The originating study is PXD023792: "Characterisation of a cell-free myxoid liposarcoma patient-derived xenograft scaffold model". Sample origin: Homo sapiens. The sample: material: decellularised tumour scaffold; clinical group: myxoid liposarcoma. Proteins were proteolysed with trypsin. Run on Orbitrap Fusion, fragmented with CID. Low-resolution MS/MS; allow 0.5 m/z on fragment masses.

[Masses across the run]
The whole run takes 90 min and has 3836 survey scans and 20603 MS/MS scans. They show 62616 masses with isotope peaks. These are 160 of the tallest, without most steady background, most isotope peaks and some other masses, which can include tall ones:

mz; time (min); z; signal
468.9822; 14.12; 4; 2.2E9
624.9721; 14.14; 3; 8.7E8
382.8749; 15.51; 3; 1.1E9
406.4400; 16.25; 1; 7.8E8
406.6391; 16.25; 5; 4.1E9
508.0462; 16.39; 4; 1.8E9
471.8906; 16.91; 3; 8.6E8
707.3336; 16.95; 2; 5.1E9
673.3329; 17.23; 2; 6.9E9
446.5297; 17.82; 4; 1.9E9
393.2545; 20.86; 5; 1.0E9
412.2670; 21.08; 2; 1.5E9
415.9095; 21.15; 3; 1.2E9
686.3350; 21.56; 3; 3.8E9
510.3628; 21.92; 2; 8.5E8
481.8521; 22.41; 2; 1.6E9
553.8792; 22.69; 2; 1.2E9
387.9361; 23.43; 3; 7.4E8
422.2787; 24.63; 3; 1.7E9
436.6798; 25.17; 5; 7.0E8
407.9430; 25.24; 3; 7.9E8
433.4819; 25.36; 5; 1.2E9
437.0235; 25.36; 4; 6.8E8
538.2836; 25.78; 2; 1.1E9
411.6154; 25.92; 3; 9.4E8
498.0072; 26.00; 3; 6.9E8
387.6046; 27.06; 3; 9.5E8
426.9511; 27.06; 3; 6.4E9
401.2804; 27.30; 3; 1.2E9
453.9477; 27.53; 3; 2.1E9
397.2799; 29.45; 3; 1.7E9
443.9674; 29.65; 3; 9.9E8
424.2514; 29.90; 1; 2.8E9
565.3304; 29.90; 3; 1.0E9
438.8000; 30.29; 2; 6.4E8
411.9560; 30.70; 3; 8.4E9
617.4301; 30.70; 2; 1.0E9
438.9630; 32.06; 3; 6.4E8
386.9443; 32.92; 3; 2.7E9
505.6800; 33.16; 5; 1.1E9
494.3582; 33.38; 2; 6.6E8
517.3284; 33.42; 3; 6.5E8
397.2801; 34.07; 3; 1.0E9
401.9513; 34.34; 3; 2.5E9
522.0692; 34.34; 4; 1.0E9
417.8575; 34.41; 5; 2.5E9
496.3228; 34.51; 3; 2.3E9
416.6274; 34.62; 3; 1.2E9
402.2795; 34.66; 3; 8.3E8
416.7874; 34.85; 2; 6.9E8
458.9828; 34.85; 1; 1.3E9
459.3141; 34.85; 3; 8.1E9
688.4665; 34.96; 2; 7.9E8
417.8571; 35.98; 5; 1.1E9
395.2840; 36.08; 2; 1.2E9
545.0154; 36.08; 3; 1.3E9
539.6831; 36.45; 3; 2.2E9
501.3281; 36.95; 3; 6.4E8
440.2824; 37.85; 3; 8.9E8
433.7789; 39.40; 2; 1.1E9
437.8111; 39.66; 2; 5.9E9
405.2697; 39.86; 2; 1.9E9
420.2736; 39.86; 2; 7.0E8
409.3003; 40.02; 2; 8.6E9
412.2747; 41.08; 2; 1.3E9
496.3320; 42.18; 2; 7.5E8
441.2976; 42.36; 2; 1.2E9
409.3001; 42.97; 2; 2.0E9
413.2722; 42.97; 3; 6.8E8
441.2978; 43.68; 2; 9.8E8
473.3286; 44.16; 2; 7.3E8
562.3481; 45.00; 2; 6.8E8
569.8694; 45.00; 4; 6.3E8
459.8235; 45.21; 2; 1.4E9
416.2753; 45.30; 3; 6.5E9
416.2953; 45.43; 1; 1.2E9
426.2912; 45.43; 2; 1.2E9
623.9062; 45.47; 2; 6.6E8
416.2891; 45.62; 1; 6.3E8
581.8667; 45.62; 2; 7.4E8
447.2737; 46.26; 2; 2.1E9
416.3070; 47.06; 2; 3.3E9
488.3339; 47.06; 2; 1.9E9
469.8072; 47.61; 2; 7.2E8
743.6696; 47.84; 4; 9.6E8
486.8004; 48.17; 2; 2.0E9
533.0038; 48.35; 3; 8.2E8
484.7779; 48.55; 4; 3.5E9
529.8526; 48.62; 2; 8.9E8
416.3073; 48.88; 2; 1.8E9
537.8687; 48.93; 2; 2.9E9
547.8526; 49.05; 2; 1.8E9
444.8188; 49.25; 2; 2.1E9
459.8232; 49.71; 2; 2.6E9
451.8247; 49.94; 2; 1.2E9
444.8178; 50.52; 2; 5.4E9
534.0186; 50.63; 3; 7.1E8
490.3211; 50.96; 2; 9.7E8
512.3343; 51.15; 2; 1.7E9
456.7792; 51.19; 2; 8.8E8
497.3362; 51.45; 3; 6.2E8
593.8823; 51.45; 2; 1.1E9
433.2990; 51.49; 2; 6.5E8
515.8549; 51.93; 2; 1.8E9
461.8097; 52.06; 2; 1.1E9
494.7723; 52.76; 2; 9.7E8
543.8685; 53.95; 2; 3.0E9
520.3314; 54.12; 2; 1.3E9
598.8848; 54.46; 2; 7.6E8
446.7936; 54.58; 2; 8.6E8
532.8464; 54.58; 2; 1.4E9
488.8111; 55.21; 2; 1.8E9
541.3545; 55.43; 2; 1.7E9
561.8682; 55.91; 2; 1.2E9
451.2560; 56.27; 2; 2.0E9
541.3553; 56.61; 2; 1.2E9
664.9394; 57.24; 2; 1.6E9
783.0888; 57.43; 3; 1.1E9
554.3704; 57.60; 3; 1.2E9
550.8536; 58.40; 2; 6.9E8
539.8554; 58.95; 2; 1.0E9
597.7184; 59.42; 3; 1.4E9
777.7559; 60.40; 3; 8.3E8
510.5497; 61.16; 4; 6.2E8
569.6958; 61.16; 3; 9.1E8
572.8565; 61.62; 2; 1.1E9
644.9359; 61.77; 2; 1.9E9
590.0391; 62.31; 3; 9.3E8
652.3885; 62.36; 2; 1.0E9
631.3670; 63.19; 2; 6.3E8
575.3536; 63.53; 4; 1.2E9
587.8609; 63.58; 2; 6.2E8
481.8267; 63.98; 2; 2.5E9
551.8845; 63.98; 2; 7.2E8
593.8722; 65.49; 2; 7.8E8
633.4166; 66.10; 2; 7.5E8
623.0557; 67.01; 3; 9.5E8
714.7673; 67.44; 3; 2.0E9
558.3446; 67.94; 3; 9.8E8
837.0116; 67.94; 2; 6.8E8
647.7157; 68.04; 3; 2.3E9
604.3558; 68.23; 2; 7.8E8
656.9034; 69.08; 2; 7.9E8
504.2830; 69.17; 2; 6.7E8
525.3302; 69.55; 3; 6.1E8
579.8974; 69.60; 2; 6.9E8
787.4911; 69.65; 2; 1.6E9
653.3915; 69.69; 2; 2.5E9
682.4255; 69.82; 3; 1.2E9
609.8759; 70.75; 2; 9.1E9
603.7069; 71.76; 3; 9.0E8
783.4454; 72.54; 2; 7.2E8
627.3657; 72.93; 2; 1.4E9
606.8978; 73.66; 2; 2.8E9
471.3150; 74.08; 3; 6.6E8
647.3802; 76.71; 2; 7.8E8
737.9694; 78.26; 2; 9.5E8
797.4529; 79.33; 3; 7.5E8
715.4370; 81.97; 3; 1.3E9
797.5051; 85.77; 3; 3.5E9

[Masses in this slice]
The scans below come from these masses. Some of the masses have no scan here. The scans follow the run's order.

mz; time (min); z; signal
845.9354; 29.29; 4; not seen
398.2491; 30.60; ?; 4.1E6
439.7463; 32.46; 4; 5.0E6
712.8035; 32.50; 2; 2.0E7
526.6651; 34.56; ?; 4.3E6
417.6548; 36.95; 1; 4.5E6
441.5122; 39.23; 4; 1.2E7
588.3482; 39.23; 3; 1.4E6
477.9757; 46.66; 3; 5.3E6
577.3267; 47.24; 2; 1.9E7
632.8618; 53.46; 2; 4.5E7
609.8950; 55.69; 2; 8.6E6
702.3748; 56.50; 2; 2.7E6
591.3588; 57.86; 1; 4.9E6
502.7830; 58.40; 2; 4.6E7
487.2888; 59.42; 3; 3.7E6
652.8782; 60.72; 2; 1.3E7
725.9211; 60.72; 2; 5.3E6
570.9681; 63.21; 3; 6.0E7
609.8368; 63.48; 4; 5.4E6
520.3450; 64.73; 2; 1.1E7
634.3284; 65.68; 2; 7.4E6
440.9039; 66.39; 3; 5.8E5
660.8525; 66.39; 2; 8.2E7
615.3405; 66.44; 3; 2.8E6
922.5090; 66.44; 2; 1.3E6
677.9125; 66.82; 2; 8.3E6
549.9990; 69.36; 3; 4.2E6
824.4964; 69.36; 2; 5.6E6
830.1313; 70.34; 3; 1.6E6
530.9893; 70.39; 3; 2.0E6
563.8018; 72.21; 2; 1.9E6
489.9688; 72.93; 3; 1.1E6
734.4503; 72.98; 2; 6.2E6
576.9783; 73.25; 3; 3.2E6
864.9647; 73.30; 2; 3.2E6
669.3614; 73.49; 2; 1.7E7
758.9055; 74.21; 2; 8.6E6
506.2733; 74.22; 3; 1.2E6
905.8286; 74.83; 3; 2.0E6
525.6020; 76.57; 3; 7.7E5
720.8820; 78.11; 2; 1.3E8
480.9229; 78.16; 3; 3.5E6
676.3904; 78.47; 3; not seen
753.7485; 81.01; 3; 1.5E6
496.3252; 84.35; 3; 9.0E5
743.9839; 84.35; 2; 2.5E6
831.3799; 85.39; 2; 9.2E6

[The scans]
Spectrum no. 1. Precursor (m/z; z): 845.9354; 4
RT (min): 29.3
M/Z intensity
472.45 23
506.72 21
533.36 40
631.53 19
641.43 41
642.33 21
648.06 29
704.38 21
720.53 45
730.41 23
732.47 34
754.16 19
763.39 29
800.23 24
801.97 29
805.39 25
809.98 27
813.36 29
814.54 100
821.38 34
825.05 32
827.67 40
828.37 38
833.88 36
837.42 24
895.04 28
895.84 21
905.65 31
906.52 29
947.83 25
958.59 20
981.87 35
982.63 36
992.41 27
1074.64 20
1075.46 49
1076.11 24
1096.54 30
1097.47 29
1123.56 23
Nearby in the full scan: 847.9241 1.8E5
Identified fragments: no ion series assigned
Best hit: no confident match

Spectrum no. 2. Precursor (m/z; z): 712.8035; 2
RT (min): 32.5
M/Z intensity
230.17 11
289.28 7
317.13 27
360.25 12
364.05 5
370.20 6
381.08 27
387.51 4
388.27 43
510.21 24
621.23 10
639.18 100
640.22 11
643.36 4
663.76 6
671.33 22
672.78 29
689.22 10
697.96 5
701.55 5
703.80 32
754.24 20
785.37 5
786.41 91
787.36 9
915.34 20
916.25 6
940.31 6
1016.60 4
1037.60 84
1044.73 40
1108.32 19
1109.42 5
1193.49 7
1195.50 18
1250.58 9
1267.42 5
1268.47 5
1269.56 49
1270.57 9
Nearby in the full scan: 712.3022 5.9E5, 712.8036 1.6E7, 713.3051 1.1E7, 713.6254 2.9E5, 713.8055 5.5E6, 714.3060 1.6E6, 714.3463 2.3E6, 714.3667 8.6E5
Identified fragments: 381.08 y3, 510.21 y4, 639.18 y5, 754.24 y6, 940.31 y8, 1037.60 y9, 1108.32 y10, 317.13 b1, 388.27 b2, 671.33 b5, 786.41 b6, 915.34 b7, 1044.73 b8, 1193.49 b9, 1250.58 b10, 364.05 y3-NH3, 621.23 y5-H2O, 370.20 b2-H2O, 289.28 a1, 360.25 a2, 643.36 a5, 1016.60 a8, 703.80 p-H2O 2+, 640.22 y5 isotope, 787.36 b6 isotope, 916.25 b7 isotope, 1109.42 y10 isotope
Best hit: (tmt)-SAPGEDEEC(mmts)GR (99%)

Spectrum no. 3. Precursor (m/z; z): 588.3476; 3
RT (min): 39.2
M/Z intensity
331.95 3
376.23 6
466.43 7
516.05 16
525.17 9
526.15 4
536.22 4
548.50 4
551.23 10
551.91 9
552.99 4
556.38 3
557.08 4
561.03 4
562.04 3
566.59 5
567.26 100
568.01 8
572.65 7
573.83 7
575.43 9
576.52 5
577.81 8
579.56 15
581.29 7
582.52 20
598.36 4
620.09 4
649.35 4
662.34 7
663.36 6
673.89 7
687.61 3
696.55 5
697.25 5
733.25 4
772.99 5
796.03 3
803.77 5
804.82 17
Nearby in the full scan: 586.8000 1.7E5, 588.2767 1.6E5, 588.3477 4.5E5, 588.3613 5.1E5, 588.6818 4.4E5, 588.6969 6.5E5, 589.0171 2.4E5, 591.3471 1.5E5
Identified fragments: 376.23 y1, 525.17 y2, 662.34 y3, 733.25 y4, 516.05 b6 2+, 551.23 b7 2+, 582.52 p-H2O 3+, 526.15 y2 isotope
Best hit: (tmt)-K(tmt)TATAVAHC(mmts)K(tmt) (99%)

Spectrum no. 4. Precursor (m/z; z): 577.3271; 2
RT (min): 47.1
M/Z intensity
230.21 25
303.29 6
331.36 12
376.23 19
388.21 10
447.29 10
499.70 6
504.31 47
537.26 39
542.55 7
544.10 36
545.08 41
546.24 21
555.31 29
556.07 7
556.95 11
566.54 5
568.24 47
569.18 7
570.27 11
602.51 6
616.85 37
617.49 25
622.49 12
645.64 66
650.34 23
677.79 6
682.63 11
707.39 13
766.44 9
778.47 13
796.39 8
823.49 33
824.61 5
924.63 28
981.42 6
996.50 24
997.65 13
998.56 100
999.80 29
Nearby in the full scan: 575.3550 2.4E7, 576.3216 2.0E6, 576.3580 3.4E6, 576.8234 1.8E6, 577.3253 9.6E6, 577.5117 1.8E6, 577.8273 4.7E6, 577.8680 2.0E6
Identified fragments: 376.23 y1, 447.29 y2, 504.31 y3, 617.49 y4, 766.44 y5, 823.49 y6, 331.36 b1, 388.21 b2, 537.26 b3, 650.34 b4, 707.39 b5, 778.47 b6, 303.29 a1, 568.24 p-H2O 2+, 824.61 y6 isotope
Best hit: (tmt)-TGC(mmts)IGAK(tmt) (99%)

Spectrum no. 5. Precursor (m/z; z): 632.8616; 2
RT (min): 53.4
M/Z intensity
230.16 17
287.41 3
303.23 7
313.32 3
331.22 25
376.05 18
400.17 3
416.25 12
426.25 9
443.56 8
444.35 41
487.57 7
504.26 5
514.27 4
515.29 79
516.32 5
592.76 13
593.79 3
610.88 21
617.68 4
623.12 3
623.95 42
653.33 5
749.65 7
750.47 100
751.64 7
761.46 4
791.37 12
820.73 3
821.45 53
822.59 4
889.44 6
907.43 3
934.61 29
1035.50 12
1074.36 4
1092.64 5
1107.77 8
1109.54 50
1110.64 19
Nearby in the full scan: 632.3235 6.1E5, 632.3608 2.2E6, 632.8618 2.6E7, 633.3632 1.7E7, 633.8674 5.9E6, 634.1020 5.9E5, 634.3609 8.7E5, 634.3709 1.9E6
Identified fragments: 504.26 y2, 653.33 y3, 750.47 y4, 821.45 y5, 934.61 y6, 331.22 b1, 444.35 b2, 515.29 b3, 761.46 b5, 889.44 b6, 426.25 b2-H2O, 303.23 a1, 416.25 a2, 376.05 y1 or y4 2+, 623.95 p-H2O 2+, 516.32 b3 isotope, 751.64 y4 isotope, 822.59 y5 isotope
Best hit: (tmt)-TIAPC(mmts)QK(tmt) (99%)

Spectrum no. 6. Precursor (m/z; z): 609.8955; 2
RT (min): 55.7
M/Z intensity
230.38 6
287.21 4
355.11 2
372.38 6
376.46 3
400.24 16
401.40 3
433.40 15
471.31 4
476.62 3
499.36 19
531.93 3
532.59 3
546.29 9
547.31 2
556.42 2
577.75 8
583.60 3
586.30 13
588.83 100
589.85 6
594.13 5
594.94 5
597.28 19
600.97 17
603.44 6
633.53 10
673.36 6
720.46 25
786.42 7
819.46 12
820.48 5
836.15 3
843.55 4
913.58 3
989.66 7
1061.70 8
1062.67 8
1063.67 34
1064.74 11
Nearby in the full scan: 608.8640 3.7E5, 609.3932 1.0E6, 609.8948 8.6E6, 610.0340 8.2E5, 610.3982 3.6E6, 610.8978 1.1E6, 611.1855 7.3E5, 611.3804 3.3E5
Identified fragments: 433.40 y2, 546.29 y3, 633.53 y4, 720.46 y5, 819.46 y6, 287.21 b1, 400.24 b2, 499.36 b3, 586.30 b4, 673.36 b5, 786.42 b6, 843.55 b7, 372.38 a2, 471.31 a3, 600.97 p-H2O 2+, 401.40 b2 isotope, 547.31 y3 isotope, 820.48 y6 isotope
Best hit: (tmt)-GLVSSLGK(tmt) (99%)

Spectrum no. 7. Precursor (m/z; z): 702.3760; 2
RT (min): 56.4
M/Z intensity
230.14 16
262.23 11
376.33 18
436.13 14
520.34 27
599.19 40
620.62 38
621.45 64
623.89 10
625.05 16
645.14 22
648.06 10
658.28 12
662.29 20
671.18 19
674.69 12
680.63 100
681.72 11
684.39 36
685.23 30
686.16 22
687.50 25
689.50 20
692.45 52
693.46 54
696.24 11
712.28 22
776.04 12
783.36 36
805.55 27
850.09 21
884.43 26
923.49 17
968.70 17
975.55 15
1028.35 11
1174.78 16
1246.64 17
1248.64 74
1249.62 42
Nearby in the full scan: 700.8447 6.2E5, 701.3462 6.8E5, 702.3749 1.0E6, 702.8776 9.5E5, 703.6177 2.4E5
Identified fragments: 376.33 y1, 520.34 y3, 621.45 y4, 692.45 y5, 805.55 y6, 968.70 y7, 436.13 b2, 599.19 b3, 712.28 b4, 783.36 b5, 884.43 b6, 1028.35 b8, 923.49 b7-H2O, 693.46 p-H2O 2+
Best hit: (tmt)-GC(mmts)YLATGSK(tmt) (99%)

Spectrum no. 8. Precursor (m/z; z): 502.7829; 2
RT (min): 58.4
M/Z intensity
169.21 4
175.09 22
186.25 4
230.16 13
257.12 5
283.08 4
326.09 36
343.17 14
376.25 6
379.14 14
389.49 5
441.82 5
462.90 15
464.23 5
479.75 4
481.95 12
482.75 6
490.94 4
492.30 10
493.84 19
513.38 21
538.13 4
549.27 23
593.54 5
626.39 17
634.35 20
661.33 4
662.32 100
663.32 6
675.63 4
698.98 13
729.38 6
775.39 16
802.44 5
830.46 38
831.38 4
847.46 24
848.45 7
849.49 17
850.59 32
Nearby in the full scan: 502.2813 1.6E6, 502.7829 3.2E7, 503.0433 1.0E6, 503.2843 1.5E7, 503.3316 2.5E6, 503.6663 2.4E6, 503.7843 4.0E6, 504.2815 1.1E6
Identified fragments: 175.09 y1, 343.17 y3, 513.38 y5, 257.12 y5 2+, 626.39 y6, 379.14 b1, 492.30 b2, 549.27 b3, 662.32 b4, 830.46 b6, 326.09 y3-NH3, 464.23 a2, 634.35 a4, 802.44 a6, 493.84 p-H2O 2+, 663.32 b4 isotope, 831.38 b6 isotope
Best hit: (tmt)-C(mmts)LGIPAR (90%)

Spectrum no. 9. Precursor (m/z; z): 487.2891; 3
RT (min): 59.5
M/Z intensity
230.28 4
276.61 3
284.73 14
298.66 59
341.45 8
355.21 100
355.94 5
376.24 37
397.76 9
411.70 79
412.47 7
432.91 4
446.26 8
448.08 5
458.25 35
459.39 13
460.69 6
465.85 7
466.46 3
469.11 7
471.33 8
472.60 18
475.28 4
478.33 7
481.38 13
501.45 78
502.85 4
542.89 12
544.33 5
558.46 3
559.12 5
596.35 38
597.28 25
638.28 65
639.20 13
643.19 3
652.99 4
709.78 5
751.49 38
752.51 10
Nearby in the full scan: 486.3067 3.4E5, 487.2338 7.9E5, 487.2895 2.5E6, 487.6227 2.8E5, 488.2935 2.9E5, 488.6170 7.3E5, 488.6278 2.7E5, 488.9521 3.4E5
Identified fragments: 376.24 y1, 638.28 y3, 751.49 y4, 432.91 y5 2+, 501.45 y6 2+, 596.35 b4, 298.66 b4 2+, 355.21 b5 2+, 411.70 b6 2+, 471.33 y2-H2O, 542.89 b8 2+ or y7-H2O 2+, 481.38 p-H2O 3+, 639.20 y3 isotope, 752.51 y4 isotope
Best hit: (tmt)-AGTHILC(mmts)IK(tmt) (98%)

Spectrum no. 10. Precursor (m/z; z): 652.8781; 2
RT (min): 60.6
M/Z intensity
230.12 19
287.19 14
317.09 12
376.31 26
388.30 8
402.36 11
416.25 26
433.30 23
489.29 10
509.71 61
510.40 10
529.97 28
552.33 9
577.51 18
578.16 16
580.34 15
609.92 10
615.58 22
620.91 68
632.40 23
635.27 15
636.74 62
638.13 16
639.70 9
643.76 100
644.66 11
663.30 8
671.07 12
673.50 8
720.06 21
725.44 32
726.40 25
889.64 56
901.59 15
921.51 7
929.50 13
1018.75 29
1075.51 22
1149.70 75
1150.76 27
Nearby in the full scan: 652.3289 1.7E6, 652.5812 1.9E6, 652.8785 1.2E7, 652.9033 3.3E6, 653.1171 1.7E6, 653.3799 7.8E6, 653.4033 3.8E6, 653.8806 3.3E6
Identified fragments: 376.31 y1, 489.29 y2, 725.44 y4, 921.51 y6, 1018.75 y7, 509.71 y7 2+, 287.19 b1, 580.34 b4, 929.50 b7, 643.76 p-H2O 2+
Best hit: (tmt)-GPPVSC(mmts)IK(tmt) (99%)

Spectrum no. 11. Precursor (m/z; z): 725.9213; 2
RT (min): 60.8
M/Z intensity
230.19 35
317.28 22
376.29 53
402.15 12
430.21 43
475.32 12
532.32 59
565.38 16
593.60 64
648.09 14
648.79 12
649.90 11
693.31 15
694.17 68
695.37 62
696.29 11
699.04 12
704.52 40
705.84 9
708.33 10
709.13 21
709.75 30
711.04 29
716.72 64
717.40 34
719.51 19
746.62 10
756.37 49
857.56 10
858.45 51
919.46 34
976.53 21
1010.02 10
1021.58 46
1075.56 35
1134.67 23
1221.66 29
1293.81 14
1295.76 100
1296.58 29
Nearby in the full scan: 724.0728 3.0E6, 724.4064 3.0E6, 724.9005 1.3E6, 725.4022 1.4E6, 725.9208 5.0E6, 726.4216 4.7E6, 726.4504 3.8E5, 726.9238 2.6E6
Identified fragments: 376.29 y1, 475.32 y2, 532.32 y3, 858.45 y5, 1021.58 y6, 1134.67 y7, 317.28 b1, 430.21 b2, 756.37 b4, 919.46 b5, 976.53 b6, 1075.56 b7, 402.15 a2, 565.38 a3, 716.72 p-H2O 2+
Best hit: (tmt)-SLYYYGVK(tmt) (99%)

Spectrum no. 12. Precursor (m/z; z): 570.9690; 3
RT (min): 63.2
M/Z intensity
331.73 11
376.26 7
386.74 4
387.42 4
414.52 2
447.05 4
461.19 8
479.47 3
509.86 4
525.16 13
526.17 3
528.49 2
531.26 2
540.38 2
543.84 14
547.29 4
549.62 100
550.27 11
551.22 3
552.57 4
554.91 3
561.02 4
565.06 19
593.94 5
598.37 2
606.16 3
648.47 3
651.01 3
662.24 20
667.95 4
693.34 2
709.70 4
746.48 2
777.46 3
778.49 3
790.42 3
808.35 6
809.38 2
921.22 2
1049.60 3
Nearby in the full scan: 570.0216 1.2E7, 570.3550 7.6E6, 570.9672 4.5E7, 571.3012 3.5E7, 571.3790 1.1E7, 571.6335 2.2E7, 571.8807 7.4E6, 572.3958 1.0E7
Identified fragments: 376.26 y1, 662.24 y3, 331.73 y3 2+, 547.29 b3, 808.35 b5, 461.19 b6 2+, 1049.60 b7, 593.94 b8 2+, 525.16 y2 or b7 2+, 565.06 p-H2O 3+, 809.38 b5 isotope
Best hit: (tmt)-LGM(ox)FNIQHC(mmts)K(tmt) (99%)

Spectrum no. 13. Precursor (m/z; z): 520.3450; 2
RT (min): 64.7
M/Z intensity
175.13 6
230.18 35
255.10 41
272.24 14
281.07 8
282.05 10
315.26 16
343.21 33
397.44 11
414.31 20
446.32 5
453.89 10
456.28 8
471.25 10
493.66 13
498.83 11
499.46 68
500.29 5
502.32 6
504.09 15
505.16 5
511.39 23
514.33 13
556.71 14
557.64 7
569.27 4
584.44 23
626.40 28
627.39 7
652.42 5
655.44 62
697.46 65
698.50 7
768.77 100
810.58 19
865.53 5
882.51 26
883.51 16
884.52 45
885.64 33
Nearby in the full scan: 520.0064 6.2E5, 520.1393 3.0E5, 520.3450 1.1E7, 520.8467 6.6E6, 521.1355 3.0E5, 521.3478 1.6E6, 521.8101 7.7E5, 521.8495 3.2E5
Identified fragments: 175.13 y1, 272.24 y2, 456.28 y4, 569.27 y5, 626.40 y6, 697.46 y7, 343.21 b1, 414.31 b2, 471.25 b3, 584.44 b4, 655.44 b5, 865.53 b7, 315.26 a1, 511.39 p-H2O 2+, 627.39 y6 isotope, 698.50 y7 isotope
Best hit: (tmt)-LAGLALPR (98%)

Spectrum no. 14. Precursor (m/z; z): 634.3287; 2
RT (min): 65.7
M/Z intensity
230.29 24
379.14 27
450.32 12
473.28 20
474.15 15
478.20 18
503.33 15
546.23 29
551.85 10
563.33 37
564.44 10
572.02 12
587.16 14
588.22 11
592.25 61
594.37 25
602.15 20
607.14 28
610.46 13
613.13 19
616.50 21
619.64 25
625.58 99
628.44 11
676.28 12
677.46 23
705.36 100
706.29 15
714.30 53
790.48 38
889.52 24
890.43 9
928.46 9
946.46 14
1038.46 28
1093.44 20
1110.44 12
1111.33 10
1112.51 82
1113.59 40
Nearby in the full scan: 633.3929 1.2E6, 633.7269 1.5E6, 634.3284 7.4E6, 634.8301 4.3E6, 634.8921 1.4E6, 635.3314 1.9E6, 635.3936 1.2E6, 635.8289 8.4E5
Identified fragments: 563.33 y5, 676.28 y6, 790.48 y7, 889.52 y8, 379.14 b1, 478.20 b2, 592.25 b3, 705.36 b4, 946.46 b7, 1093.44 b8, 546.23 y5-NH3, 928.46 b7-H2O, 450.32 a2, 625.58 p-H2O 2+, 564.44 y5 isotope, 706.29 b4 isotope, 890.43 y8 isotope
Best hit: (tmt)-C(mmts)VNLPGSFR (99%)

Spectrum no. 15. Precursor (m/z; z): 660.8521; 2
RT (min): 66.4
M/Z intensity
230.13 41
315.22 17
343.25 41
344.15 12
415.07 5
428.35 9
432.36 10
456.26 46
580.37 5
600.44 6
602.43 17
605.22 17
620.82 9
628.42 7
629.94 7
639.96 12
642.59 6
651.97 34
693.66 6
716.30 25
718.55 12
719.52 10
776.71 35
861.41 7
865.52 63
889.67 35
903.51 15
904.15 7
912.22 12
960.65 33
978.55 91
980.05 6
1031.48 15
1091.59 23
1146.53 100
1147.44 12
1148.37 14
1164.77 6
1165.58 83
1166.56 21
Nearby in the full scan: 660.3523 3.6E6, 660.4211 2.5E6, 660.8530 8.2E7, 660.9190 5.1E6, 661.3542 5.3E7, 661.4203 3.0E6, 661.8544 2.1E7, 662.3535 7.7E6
Identified fragments: 432.36 y4, 602.43 y6, 716.30 y8, 865.52 y9, 978.55 y10, 343.25 b1, 456.26 b2, 605.22 b3, 889.67 b7, 960.65 b8, 1031.48 b9, 1146.53 b10, 415.07 y4-NH3, 315.22 a1, 428.35 a2, 861.41 a7, 651.97 p-H2O 2+, 1147.44 b10 isotope
Best hit: (tmt)-LLC(mmts)GGGIAADR (99%)

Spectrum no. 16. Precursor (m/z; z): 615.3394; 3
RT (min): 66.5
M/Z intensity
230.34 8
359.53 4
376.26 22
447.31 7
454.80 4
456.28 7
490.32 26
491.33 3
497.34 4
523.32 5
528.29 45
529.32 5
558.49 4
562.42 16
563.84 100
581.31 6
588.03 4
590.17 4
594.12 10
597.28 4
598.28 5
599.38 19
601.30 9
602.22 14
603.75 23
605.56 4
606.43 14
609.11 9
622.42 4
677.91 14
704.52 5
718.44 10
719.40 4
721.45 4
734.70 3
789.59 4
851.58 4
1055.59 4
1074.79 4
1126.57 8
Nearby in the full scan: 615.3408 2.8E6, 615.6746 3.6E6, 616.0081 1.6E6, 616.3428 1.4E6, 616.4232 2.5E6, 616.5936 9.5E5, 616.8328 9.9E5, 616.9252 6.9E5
Identified fragments: 376.26 y1, 490.32 y2, 718.44 y4, 789.59 y5, 497.34 y7 2+, 456.28 b2, 704.52 b4, 851.58 b5, 454.80 b6 2+, 1055.59 b7, 528.29 b7 2+, 1126.57 b8, 563.84 b8 2+, 677.91 b10 2+, 601.30 y3-H2O, 491.33 y2 isotope, 719.40 y4 isotope
Best hit: (tmt)-LLTFM(ox)GM(ox)AVENK(tmt) (99%)

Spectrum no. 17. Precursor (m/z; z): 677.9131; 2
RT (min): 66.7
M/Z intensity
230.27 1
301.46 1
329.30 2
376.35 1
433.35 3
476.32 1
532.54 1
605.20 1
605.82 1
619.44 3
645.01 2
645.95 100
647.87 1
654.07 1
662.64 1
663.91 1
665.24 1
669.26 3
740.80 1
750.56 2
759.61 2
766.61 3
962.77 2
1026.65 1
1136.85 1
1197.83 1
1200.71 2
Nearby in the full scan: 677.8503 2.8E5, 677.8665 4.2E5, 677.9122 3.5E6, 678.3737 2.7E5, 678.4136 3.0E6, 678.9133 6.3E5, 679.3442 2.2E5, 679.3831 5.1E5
Identified fragments: 376.35 y1, 433.35 y2, 619.44 y4, 766.61 y5, 329.30 b1, 669.26 p-H2O 2+
Best hit: (tmt)-VM(ox)IFSVGK(tmt) (90%)

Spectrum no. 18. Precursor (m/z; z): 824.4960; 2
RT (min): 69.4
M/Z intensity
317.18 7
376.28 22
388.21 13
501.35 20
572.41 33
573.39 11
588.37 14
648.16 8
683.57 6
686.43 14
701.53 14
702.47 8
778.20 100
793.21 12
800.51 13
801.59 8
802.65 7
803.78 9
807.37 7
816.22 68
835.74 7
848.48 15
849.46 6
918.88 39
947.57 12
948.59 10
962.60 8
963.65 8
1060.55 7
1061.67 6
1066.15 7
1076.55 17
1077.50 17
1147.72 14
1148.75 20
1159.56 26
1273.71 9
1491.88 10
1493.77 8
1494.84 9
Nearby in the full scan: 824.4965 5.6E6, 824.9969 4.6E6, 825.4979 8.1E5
Identified fragments: 376.28 y1, 572.41 y3, 686.43 y4, 800.51 y5, 947.57 y6, 1060.55 y7, 1147.72 y8, 317.18 b1, 388.21 b2, 501.35 b3, 588.37 b4, 701.53 b5, 848.48 b6, 962.60 b7, 1076.55 b8, 683.57 b5-H2O, 573.39 y3 isotope, 702.47 b5 isotope, 801.59 y5 isotope, 849.46 b6 isotope
Best hit: (tmt)-SAISLFNNPVK(tmt) (99%)

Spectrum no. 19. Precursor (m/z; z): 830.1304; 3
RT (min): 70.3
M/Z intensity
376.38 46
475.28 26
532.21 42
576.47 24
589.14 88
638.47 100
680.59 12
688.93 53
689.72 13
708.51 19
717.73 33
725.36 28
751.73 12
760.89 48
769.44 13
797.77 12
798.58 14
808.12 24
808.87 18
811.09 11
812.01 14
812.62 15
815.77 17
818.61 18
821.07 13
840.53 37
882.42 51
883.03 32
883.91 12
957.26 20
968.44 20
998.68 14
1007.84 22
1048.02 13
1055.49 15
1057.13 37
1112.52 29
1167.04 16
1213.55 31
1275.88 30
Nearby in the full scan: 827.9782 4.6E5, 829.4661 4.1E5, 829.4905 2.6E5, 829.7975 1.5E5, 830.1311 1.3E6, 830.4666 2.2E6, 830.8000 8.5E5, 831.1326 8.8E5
Identified fragments: 376.38 y1, 475.28 y2, 576.47 y3, 725.36 y4, 840.53 y5, 968.44 y6, 1055.49 y7, 1112.52 y8, 1213.55 y9, 532.21 b5 2+, 589.14 b6 2+, 1275.88 b7, 638.47 b7 2+, 688.93 b8 2+, 717.73 b9 2+, 760.89 b10 2+, 882.42 b12 2+, 957.26 b13 2+, 1007.84 b14 2+, 1057.13 b15 2+, 812.62 b3-NH3, 998.68 b14-H2O 2+, 1048.02 b15-H2O 2+, 708.51 b9-H2O 2+ or y4-NH3
Best hit: (tmt)-LK(tmt)ESFLVTGSQDC(mmts)TVK(tmt) (99%)

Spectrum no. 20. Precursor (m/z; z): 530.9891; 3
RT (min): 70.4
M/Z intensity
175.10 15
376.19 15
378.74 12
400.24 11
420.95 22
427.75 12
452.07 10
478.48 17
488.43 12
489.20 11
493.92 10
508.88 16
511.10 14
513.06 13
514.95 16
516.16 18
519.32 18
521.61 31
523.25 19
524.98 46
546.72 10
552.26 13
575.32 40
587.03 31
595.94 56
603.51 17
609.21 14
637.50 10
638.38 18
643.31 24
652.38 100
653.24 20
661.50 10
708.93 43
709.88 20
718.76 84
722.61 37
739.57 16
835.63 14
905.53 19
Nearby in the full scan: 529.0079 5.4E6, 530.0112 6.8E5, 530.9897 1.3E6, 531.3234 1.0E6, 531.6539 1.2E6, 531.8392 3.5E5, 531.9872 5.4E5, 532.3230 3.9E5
Identified fragments: 175.10 y1, 488.43 y4, 575.32 y5, 722.61 y6, 835.63 y7, 546.72 y9 2+, 378.74 b4 2+, 508.88 b6 2+, 552.26 b7 2+, 595.94 b8 2+, 652.38 b9 2+, 708.93 b10 2+, 587.03 b8-H2O 2+, 643.31 b9-H2O 2+, 524.98 p-H2O 3+
Best hit: (tmt)-IREQLFSSLLR (99%)

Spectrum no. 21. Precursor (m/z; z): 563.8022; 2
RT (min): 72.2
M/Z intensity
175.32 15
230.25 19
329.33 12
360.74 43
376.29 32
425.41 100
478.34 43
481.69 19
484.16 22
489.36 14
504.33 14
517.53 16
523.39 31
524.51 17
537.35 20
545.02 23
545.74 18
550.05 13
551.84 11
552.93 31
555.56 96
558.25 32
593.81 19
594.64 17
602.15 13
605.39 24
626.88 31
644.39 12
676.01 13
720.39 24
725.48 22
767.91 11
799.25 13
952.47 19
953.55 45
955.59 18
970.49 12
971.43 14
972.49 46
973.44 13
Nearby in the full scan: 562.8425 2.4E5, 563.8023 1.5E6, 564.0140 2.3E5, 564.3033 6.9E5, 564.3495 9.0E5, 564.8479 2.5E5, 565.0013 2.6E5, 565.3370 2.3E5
Identified fragments: 175.32 y1, 329.33 b1, 952.47 b6, 523.39 b3-H2O
Best hit: (tmt)-VVLC(mmts)FDR (75%) / anything else (25%)

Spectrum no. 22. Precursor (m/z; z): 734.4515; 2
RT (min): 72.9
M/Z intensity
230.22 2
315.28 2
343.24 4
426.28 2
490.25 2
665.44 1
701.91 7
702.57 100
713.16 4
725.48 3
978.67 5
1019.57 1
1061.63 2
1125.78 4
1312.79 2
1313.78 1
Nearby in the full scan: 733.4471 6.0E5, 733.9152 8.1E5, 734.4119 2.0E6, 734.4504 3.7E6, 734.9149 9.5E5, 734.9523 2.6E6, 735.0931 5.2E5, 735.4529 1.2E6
Identified fragments: 978.67 y9, 1125.78 y10, 343.24 b1, 490.25 b2, 315.28 a1, 725.48 p-H2O 2+
Best hit: (tmt)-IM(ox)PPALALQLR (90%)

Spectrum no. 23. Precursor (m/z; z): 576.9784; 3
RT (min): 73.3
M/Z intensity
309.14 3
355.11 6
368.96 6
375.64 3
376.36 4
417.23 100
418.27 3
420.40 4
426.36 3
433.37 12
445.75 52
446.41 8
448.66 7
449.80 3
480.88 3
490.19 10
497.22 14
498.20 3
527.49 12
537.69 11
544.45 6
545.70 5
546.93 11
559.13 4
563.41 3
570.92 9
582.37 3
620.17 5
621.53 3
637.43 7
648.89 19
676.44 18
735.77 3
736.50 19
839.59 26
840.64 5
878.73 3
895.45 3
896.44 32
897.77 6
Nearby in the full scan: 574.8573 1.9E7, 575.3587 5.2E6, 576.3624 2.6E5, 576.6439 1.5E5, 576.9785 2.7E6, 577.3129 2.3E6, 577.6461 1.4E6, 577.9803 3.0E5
Identified fragments: 376.36 y1, 433.37 y2, 582.37 y3, 736.50 y5, 417.23 y6 2+, 445.75 y7 2+, 527.49 y8 2+, 563.41 b3, 676.44 b4, 839.59 b5, 896.44 b6, 497.22 b7 2+, 648.89 b10 2+, 840.64 b5 isotope
Best hit: (tmt)-GYLLYGPPGC(mmts)GK(tmt) (99%)

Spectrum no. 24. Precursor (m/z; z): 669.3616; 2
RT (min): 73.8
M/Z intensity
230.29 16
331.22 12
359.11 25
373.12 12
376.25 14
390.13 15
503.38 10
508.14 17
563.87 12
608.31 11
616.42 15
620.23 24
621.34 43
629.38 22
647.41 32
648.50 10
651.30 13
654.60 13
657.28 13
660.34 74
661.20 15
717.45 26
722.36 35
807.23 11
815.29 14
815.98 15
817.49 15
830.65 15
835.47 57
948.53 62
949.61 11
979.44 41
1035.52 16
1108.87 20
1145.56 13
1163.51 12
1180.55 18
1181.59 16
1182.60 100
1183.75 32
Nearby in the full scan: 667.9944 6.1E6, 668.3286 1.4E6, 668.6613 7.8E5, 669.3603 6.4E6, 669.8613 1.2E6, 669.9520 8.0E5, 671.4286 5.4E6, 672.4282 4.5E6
Identified fragments: 390.13 y3, 503.38 y4, 616.42 y5, 717.45 y6, 830.65 y7, 979.44 y8, 508.14 b2, 621.34 b3, 722.36 b4, 835.47 b5, 948.53 b6, 1035.52 b7, 1163.51 b8, 373.12 y3-NH3, 817.49 b5-H2O, 1145.56 b8-H2O, 331.22 a1, 359.11 b1 or y6 2+, 660.34 p-H2O 2+, 949.61 b6 isotope
Best hit: (tmt)-EC(mmts)LTLLSQR (99%)

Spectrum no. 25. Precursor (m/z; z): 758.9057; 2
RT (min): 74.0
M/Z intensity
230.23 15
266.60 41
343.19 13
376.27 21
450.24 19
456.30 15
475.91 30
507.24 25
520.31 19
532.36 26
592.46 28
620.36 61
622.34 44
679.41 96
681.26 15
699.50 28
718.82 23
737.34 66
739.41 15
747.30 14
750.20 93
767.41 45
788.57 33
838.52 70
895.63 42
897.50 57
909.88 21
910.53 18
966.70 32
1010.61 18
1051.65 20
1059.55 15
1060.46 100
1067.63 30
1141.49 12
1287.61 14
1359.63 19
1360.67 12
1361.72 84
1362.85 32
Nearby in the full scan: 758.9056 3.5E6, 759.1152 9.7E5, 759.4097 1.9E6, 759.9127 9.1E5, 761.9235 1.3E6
Identified fragments: 376.27 y1, 622.34 y3, 679.41 y4, 897.50 y6, 1010.61 y7, 1067.63 y8, 450.24 b2, 620.36 b4, 767.41 b5, 838.52 b6, 895.63 b7, 1141.49 b9, 592.46 a4, 739.41 a5, 507.24 b3 or y2-H2O, 750.20 p-H2O 2+
Best hit: (tmt)-GYGLFAGPC(mmts)K(tmt) (99%)

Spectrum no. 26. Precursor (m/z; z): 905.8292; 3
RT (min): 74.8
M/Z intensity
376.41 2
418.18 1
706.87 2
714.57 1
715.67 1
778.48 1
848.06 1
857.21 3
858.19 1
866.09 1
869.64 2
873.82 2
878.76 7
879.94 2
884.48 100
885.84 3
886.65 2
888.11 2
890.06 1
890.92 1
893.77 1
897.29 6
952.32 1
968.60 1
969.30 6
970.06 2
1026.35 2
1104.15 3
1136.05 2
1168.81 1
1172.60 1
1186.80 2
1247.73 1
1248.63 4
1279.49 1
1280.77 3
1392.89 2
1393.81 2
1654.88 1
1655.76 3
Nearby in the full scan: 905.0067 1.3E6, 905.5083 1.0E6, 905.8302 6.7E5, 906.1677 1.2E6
Identified fragments: 857.21 y11 2+, 1136.05 y16 2+, 969.30 b13 2+
Best hit: (tmt)-NTPSFLIAC(mmts)NK(tmt)QDIAM(ox)AK(tmt) selected as M+1 (55%) / anything else (45%)

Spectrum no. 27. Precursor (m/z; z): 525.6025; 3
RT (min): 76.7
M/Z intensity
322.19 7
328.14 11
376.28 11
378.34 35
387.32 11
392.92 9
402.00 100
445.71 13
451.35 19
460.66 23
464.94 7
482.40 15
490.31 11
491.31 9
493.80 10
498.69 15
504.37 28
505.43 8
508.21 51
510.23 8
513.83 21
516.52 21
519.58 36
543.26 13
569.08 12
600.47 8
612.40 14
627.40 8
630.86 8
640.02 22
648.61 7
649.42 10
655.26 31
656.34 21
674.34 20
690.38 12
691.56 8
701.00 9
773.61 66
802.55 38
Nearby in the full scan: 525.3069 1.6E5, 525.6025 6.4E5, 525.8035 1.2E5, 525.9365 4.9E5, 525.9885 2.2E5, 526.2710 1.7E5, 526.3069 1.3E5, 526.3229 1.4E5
Identified fragments: 322.19 y2, 508.21 y4, 655.26 y5, 328.14 y5 2+, 402.00 y6 2+, 451.35 y7 2+, 543.26 y9 2+, 490.31 b2, 674.34 b4, 773.61 b5, 387.32 b5 2+, 627.40 b9 2+, 701.00 b10 2+, 378.34 b5-H2O 2+, 519.58 p-H2O 3+
Best hit: (tmt)-FLPSVFM(ox)DAM(ox)R (99%)

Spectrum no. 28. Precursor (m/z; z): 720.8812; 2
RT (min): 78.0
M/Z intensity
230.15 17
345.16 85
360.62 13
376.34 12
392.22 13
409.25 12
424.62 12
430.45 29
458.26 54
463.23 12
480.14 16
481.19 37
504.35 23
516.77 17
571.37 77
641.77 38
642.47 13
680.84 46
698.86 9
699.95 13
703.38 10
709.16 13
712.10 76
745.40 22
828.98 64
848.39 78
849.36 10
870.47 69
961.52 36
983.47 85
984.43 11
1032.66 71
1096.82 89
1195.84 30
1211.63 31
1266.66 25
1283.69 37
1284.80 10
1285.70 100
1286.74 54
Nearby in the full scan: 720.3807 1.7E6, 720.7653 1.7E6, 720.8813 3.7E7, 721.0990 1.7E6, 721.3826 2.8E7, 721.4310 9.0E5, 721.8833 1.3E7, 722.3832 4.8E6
Identified fragments: 409.25 y3, 480.14 y4, 870.47 y7, 983.47 y8, 345.16 b1, 458.26 b2, 571.37 b3, 848.39 b5, 961.52 b6, 1032.66 b7, 1266.66 b9, 392.22 y3-NH3, 463.23 y4-NH3, 430.45 a2, 703.38 y6-H2O or b4-NH3, 712.10 p-H2O 2+, 849.36 b5 isotope, 984.43 y8 isotope
Best hit: (tmt)-DIIC(mmts)QIAYAR (99%)

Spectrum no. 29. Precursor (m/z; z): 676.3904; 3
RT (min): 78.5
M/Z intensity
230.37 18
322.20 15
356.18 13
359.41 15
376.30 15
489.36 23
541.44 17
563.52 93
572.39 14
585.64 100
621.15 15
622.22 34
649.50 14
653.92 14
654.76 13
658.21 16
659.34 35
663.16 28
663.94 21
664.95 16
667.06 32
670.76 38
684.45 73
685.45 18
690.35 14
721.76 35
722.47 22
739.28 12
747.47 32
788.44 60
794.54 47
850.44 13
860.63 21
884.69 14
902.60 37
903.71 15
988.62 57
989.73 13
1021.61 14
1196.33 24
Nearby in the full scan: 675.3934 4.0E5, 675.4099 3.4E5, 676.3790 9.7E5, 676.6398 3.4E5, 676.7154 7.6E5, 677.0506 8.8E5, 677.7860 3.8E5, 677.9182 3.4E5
Identified fragments: no ion series assigned
Best hit: no reliable match

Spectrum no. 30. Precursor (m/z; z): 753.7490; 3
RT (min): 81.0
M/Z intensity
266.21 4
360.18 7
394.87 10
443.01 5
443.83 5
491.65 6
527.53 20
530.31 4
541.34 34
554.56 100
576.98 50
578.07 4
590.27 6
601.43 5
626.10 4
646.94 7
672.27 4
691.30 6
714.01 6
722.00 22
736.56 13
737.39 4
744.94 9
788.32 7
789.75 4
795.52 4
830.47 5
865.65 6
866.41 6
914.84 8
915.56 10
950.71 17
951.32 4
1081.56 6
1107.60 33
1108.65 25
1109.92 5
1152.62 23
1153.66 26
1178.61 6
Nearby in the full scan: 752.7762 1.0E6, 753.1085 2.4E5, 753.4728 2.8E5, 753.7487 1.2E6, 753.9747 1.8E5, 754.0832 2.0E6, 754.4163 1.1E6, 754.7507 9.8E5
Identified fragments: 360.18 y4, 530.31 y6, 601.43 y7, 672.27 y8, 1107.60 y13, 554.56 y13 2+, 1178.61 y14, 590.27 y14 2+, 736.56 y17 2+, 691.30 b5, 788.32 b6, 394.87 b6 2+, 1081.56 b9, 541.34 b9 2+, 1152.62 b10, 576.98 b10 2+, 744.94 b14 2+, 865.65 b17 2+, 950.71 b19 2+, 1108.65 y13 isotope
Best hit: (tmt)-LAAC(mmts)GPPPVAPPAAVAAVAGGAR (90%)

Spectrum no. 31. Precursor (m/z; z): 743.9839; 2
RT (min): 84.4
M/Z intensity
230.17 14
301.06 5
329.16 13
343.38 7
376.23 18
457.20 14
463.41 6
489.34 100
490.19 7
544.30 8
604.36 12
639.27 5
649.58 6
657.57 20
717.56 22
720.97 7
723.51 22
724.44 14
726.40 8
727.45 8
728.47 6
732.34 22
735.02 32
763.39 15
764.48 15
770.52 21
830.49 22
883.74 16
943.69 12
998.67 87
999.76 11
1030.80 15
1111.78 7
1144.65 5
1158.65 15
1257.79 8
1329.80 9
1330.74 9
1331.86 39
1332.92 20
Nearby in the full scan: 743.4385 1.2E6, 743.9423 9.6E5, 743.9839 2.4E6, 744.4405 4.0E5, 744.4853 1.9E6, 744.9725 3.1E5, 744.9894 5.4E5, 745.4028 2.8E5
Identified fragments: 376.23 y1, 489.34 y2, 604.36 y3, 717.56 y4, 830.49 y5, 943.69 y6, 1030.80 y7, 1158.65 y8, 329.16 b1, 457.20 b2, 544.30 b3, 657.57 b4, 770.52 b5, 883.74 b6, 998.67 b7, 1111.78 b8, 463.41 y6-H2O 2+, 639.27 b4-H2O, 301.06 a1, 735.02 p-H2O 2+, 490.19 y2 isotope, 999.76 b7 isotope
Best hit: (tmt)-VQSLILDLK(tmt) (99%)

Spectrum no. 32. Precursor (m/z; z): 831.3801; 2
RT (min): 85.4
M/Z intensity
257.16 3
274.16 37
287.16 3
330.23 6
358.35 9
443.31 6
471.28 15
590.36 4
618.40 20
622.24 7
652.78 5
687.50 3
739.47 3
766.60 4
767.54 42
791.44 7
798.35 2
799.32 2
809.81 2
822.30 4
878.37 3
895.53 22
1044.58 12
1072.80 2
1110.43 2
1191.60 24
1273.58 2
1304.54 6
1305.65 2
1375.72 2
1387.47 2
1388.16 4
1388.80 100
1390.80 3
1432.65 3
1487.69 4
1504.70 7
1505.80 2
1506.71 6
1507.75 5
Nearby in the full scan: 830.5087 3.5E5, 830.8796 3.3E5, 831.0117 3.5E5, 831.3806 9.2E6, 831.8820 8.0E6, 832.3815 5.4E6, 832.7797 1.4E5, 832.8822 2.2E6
Identified fragments: 274.16 y2, 798.35 y6, 895.53 y7, 1044.58 y8, 1191.60 y9, 1304.54 y10, 652.78 y10 2+, 1375.72 y11, 287.16 b1, 358.35 b2, 471.28 b3, 618.40 b4, 767.54 b5, 1110.43 b8, 1273.58 b9, 1388.80 b10, 1487.69 b11, 257.16 y2-NH3, 878.37 y7-NH3, 330.23 a2, 443.31 a3, 590.36 a4, 739.47 a5, 1305.65 y10 isotope
Best hit: (tmt)-GAIFC(mmts)PPC(mmts)YDVR (99%)

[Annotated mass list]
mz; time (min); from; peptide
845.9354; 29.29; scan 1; unassigned
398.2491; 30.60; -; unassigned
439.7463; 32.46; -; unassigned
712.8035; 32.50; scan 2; (tmt)-SAPGEDEEC(mmts)GR
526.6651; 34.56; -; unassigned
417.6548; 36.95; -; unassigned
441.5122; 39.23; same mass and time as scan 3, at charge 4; (tmt)-K(tmt)TATAVAHC(mmts)K(tmt)
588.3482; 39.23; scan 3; (tmt)-K(tmt)TATAVAHC(mmts)K(tmt)
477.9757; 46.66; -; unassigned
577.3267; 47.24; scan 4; (tmt)-TGC(mmts)IGAK(tmt)
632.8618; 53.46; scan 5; (tmt)-TIAPC(mmts)QK(tmt)
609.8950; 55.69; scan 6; (tmt)-GLVSSLGK(tmt)
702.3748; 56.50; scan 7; (tmt)-GC(mmts)YLATGSK(tmt)
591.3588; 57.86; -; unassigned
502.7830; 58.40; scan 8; (tmt)-C(mmts)LGIPAR
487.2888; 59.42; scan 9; (tmt)-AGTHILC(mmts)IK(tmt)
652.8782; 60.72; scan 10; (tmt)-GPPVSC(mmts)IK(tmt)
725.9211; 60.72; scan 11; (tmt)-SLYYYGVK(tmt)
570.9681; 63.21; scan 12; (tmt)-LGM(ox)FNIQHC(mmts)K(tmt)
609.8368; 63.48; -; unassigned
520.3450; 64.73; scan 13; (tmt)-LAGLALPR
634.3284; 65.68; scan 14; (tmt)-C(mmts)VNLPGSFR
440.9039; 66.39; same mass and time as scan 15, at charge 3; (tmt)-LLC(mmts)GGGIAADR
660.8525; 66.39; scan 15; (tmt)-LLC(mmts)GGGIAADR
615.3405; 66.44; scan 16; (tmt)-LLTFM(ox)GM(ox)AVENK(tmt)
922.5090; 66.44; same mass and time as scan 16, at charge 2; (tmt)-LLTFM(ox)GM(ox)AVENK(tmt)
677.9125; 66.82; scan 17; (tmt)-VM(ox)IFSVGK(tmt)
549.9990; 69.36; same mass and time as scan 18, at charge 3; (tmt)-SAISLFNNPVK(tmt)
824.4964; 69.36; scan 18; (tmt)-SAISLFNNPVK(tmt)
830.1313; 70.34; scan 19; (tmt)-LK(tmt)ESFLVTGSQDC(mmts)TVK(tmt)
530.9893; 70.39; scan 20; (tmt)-IREQLFSSLLR
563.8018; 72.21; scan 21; (tmt)-VVLC(mmts)FDR (uncertain)
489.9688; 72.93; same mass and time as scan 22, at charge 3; (tmt)-IM(ox)PPALALQLR
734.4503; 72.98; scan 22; (tmt)-IM(ox)PPALALQLR
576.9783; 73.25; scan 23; (tmt)-GYLLYGPPGC(mmts)GK(tmt)
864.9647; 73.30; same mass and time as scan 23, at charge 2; (tmt)-GYLLYGPPGC(mmts)GK(tmt)
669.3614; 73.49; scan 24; (tmt)-EC(mmts)LTLLSQR
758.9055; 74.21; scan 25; (tmt)-GYGLFAGPC(mmts)K(tmt)
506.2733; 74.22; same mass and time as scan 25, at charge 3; (tmt)-GYGLFAGPC(mmts)K(tmt)
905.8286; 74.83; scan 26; (tmt)-NTPSFLIAC(mmts)NK(tmt)QDIAM(ox)AK(tmt) selected as M+1 (uncertain)
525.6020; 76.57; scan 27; (tmt)-FLPSVFM(ox)DAM(ox)R
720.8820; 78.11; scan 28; (tmt)-DIIC(mmts)QIAYAR
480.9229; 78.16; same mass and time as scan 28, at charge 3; (tmt)-DIIC(mmts)QIAYAR
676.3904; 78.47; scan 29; unassigned
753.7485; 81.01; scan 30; (tmt)-LAAC(mmts)GPPPVAPPAAVAAVAGGAR
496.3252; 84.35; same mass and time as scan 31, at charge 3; (tmt)-VQSLILDLK(tmt)
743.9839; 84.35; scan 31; (tmt)-VQSLILDLK(tmt)
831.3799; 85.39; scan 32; (tmt)-GAIFC(mmts)PPC(mmts)YDVR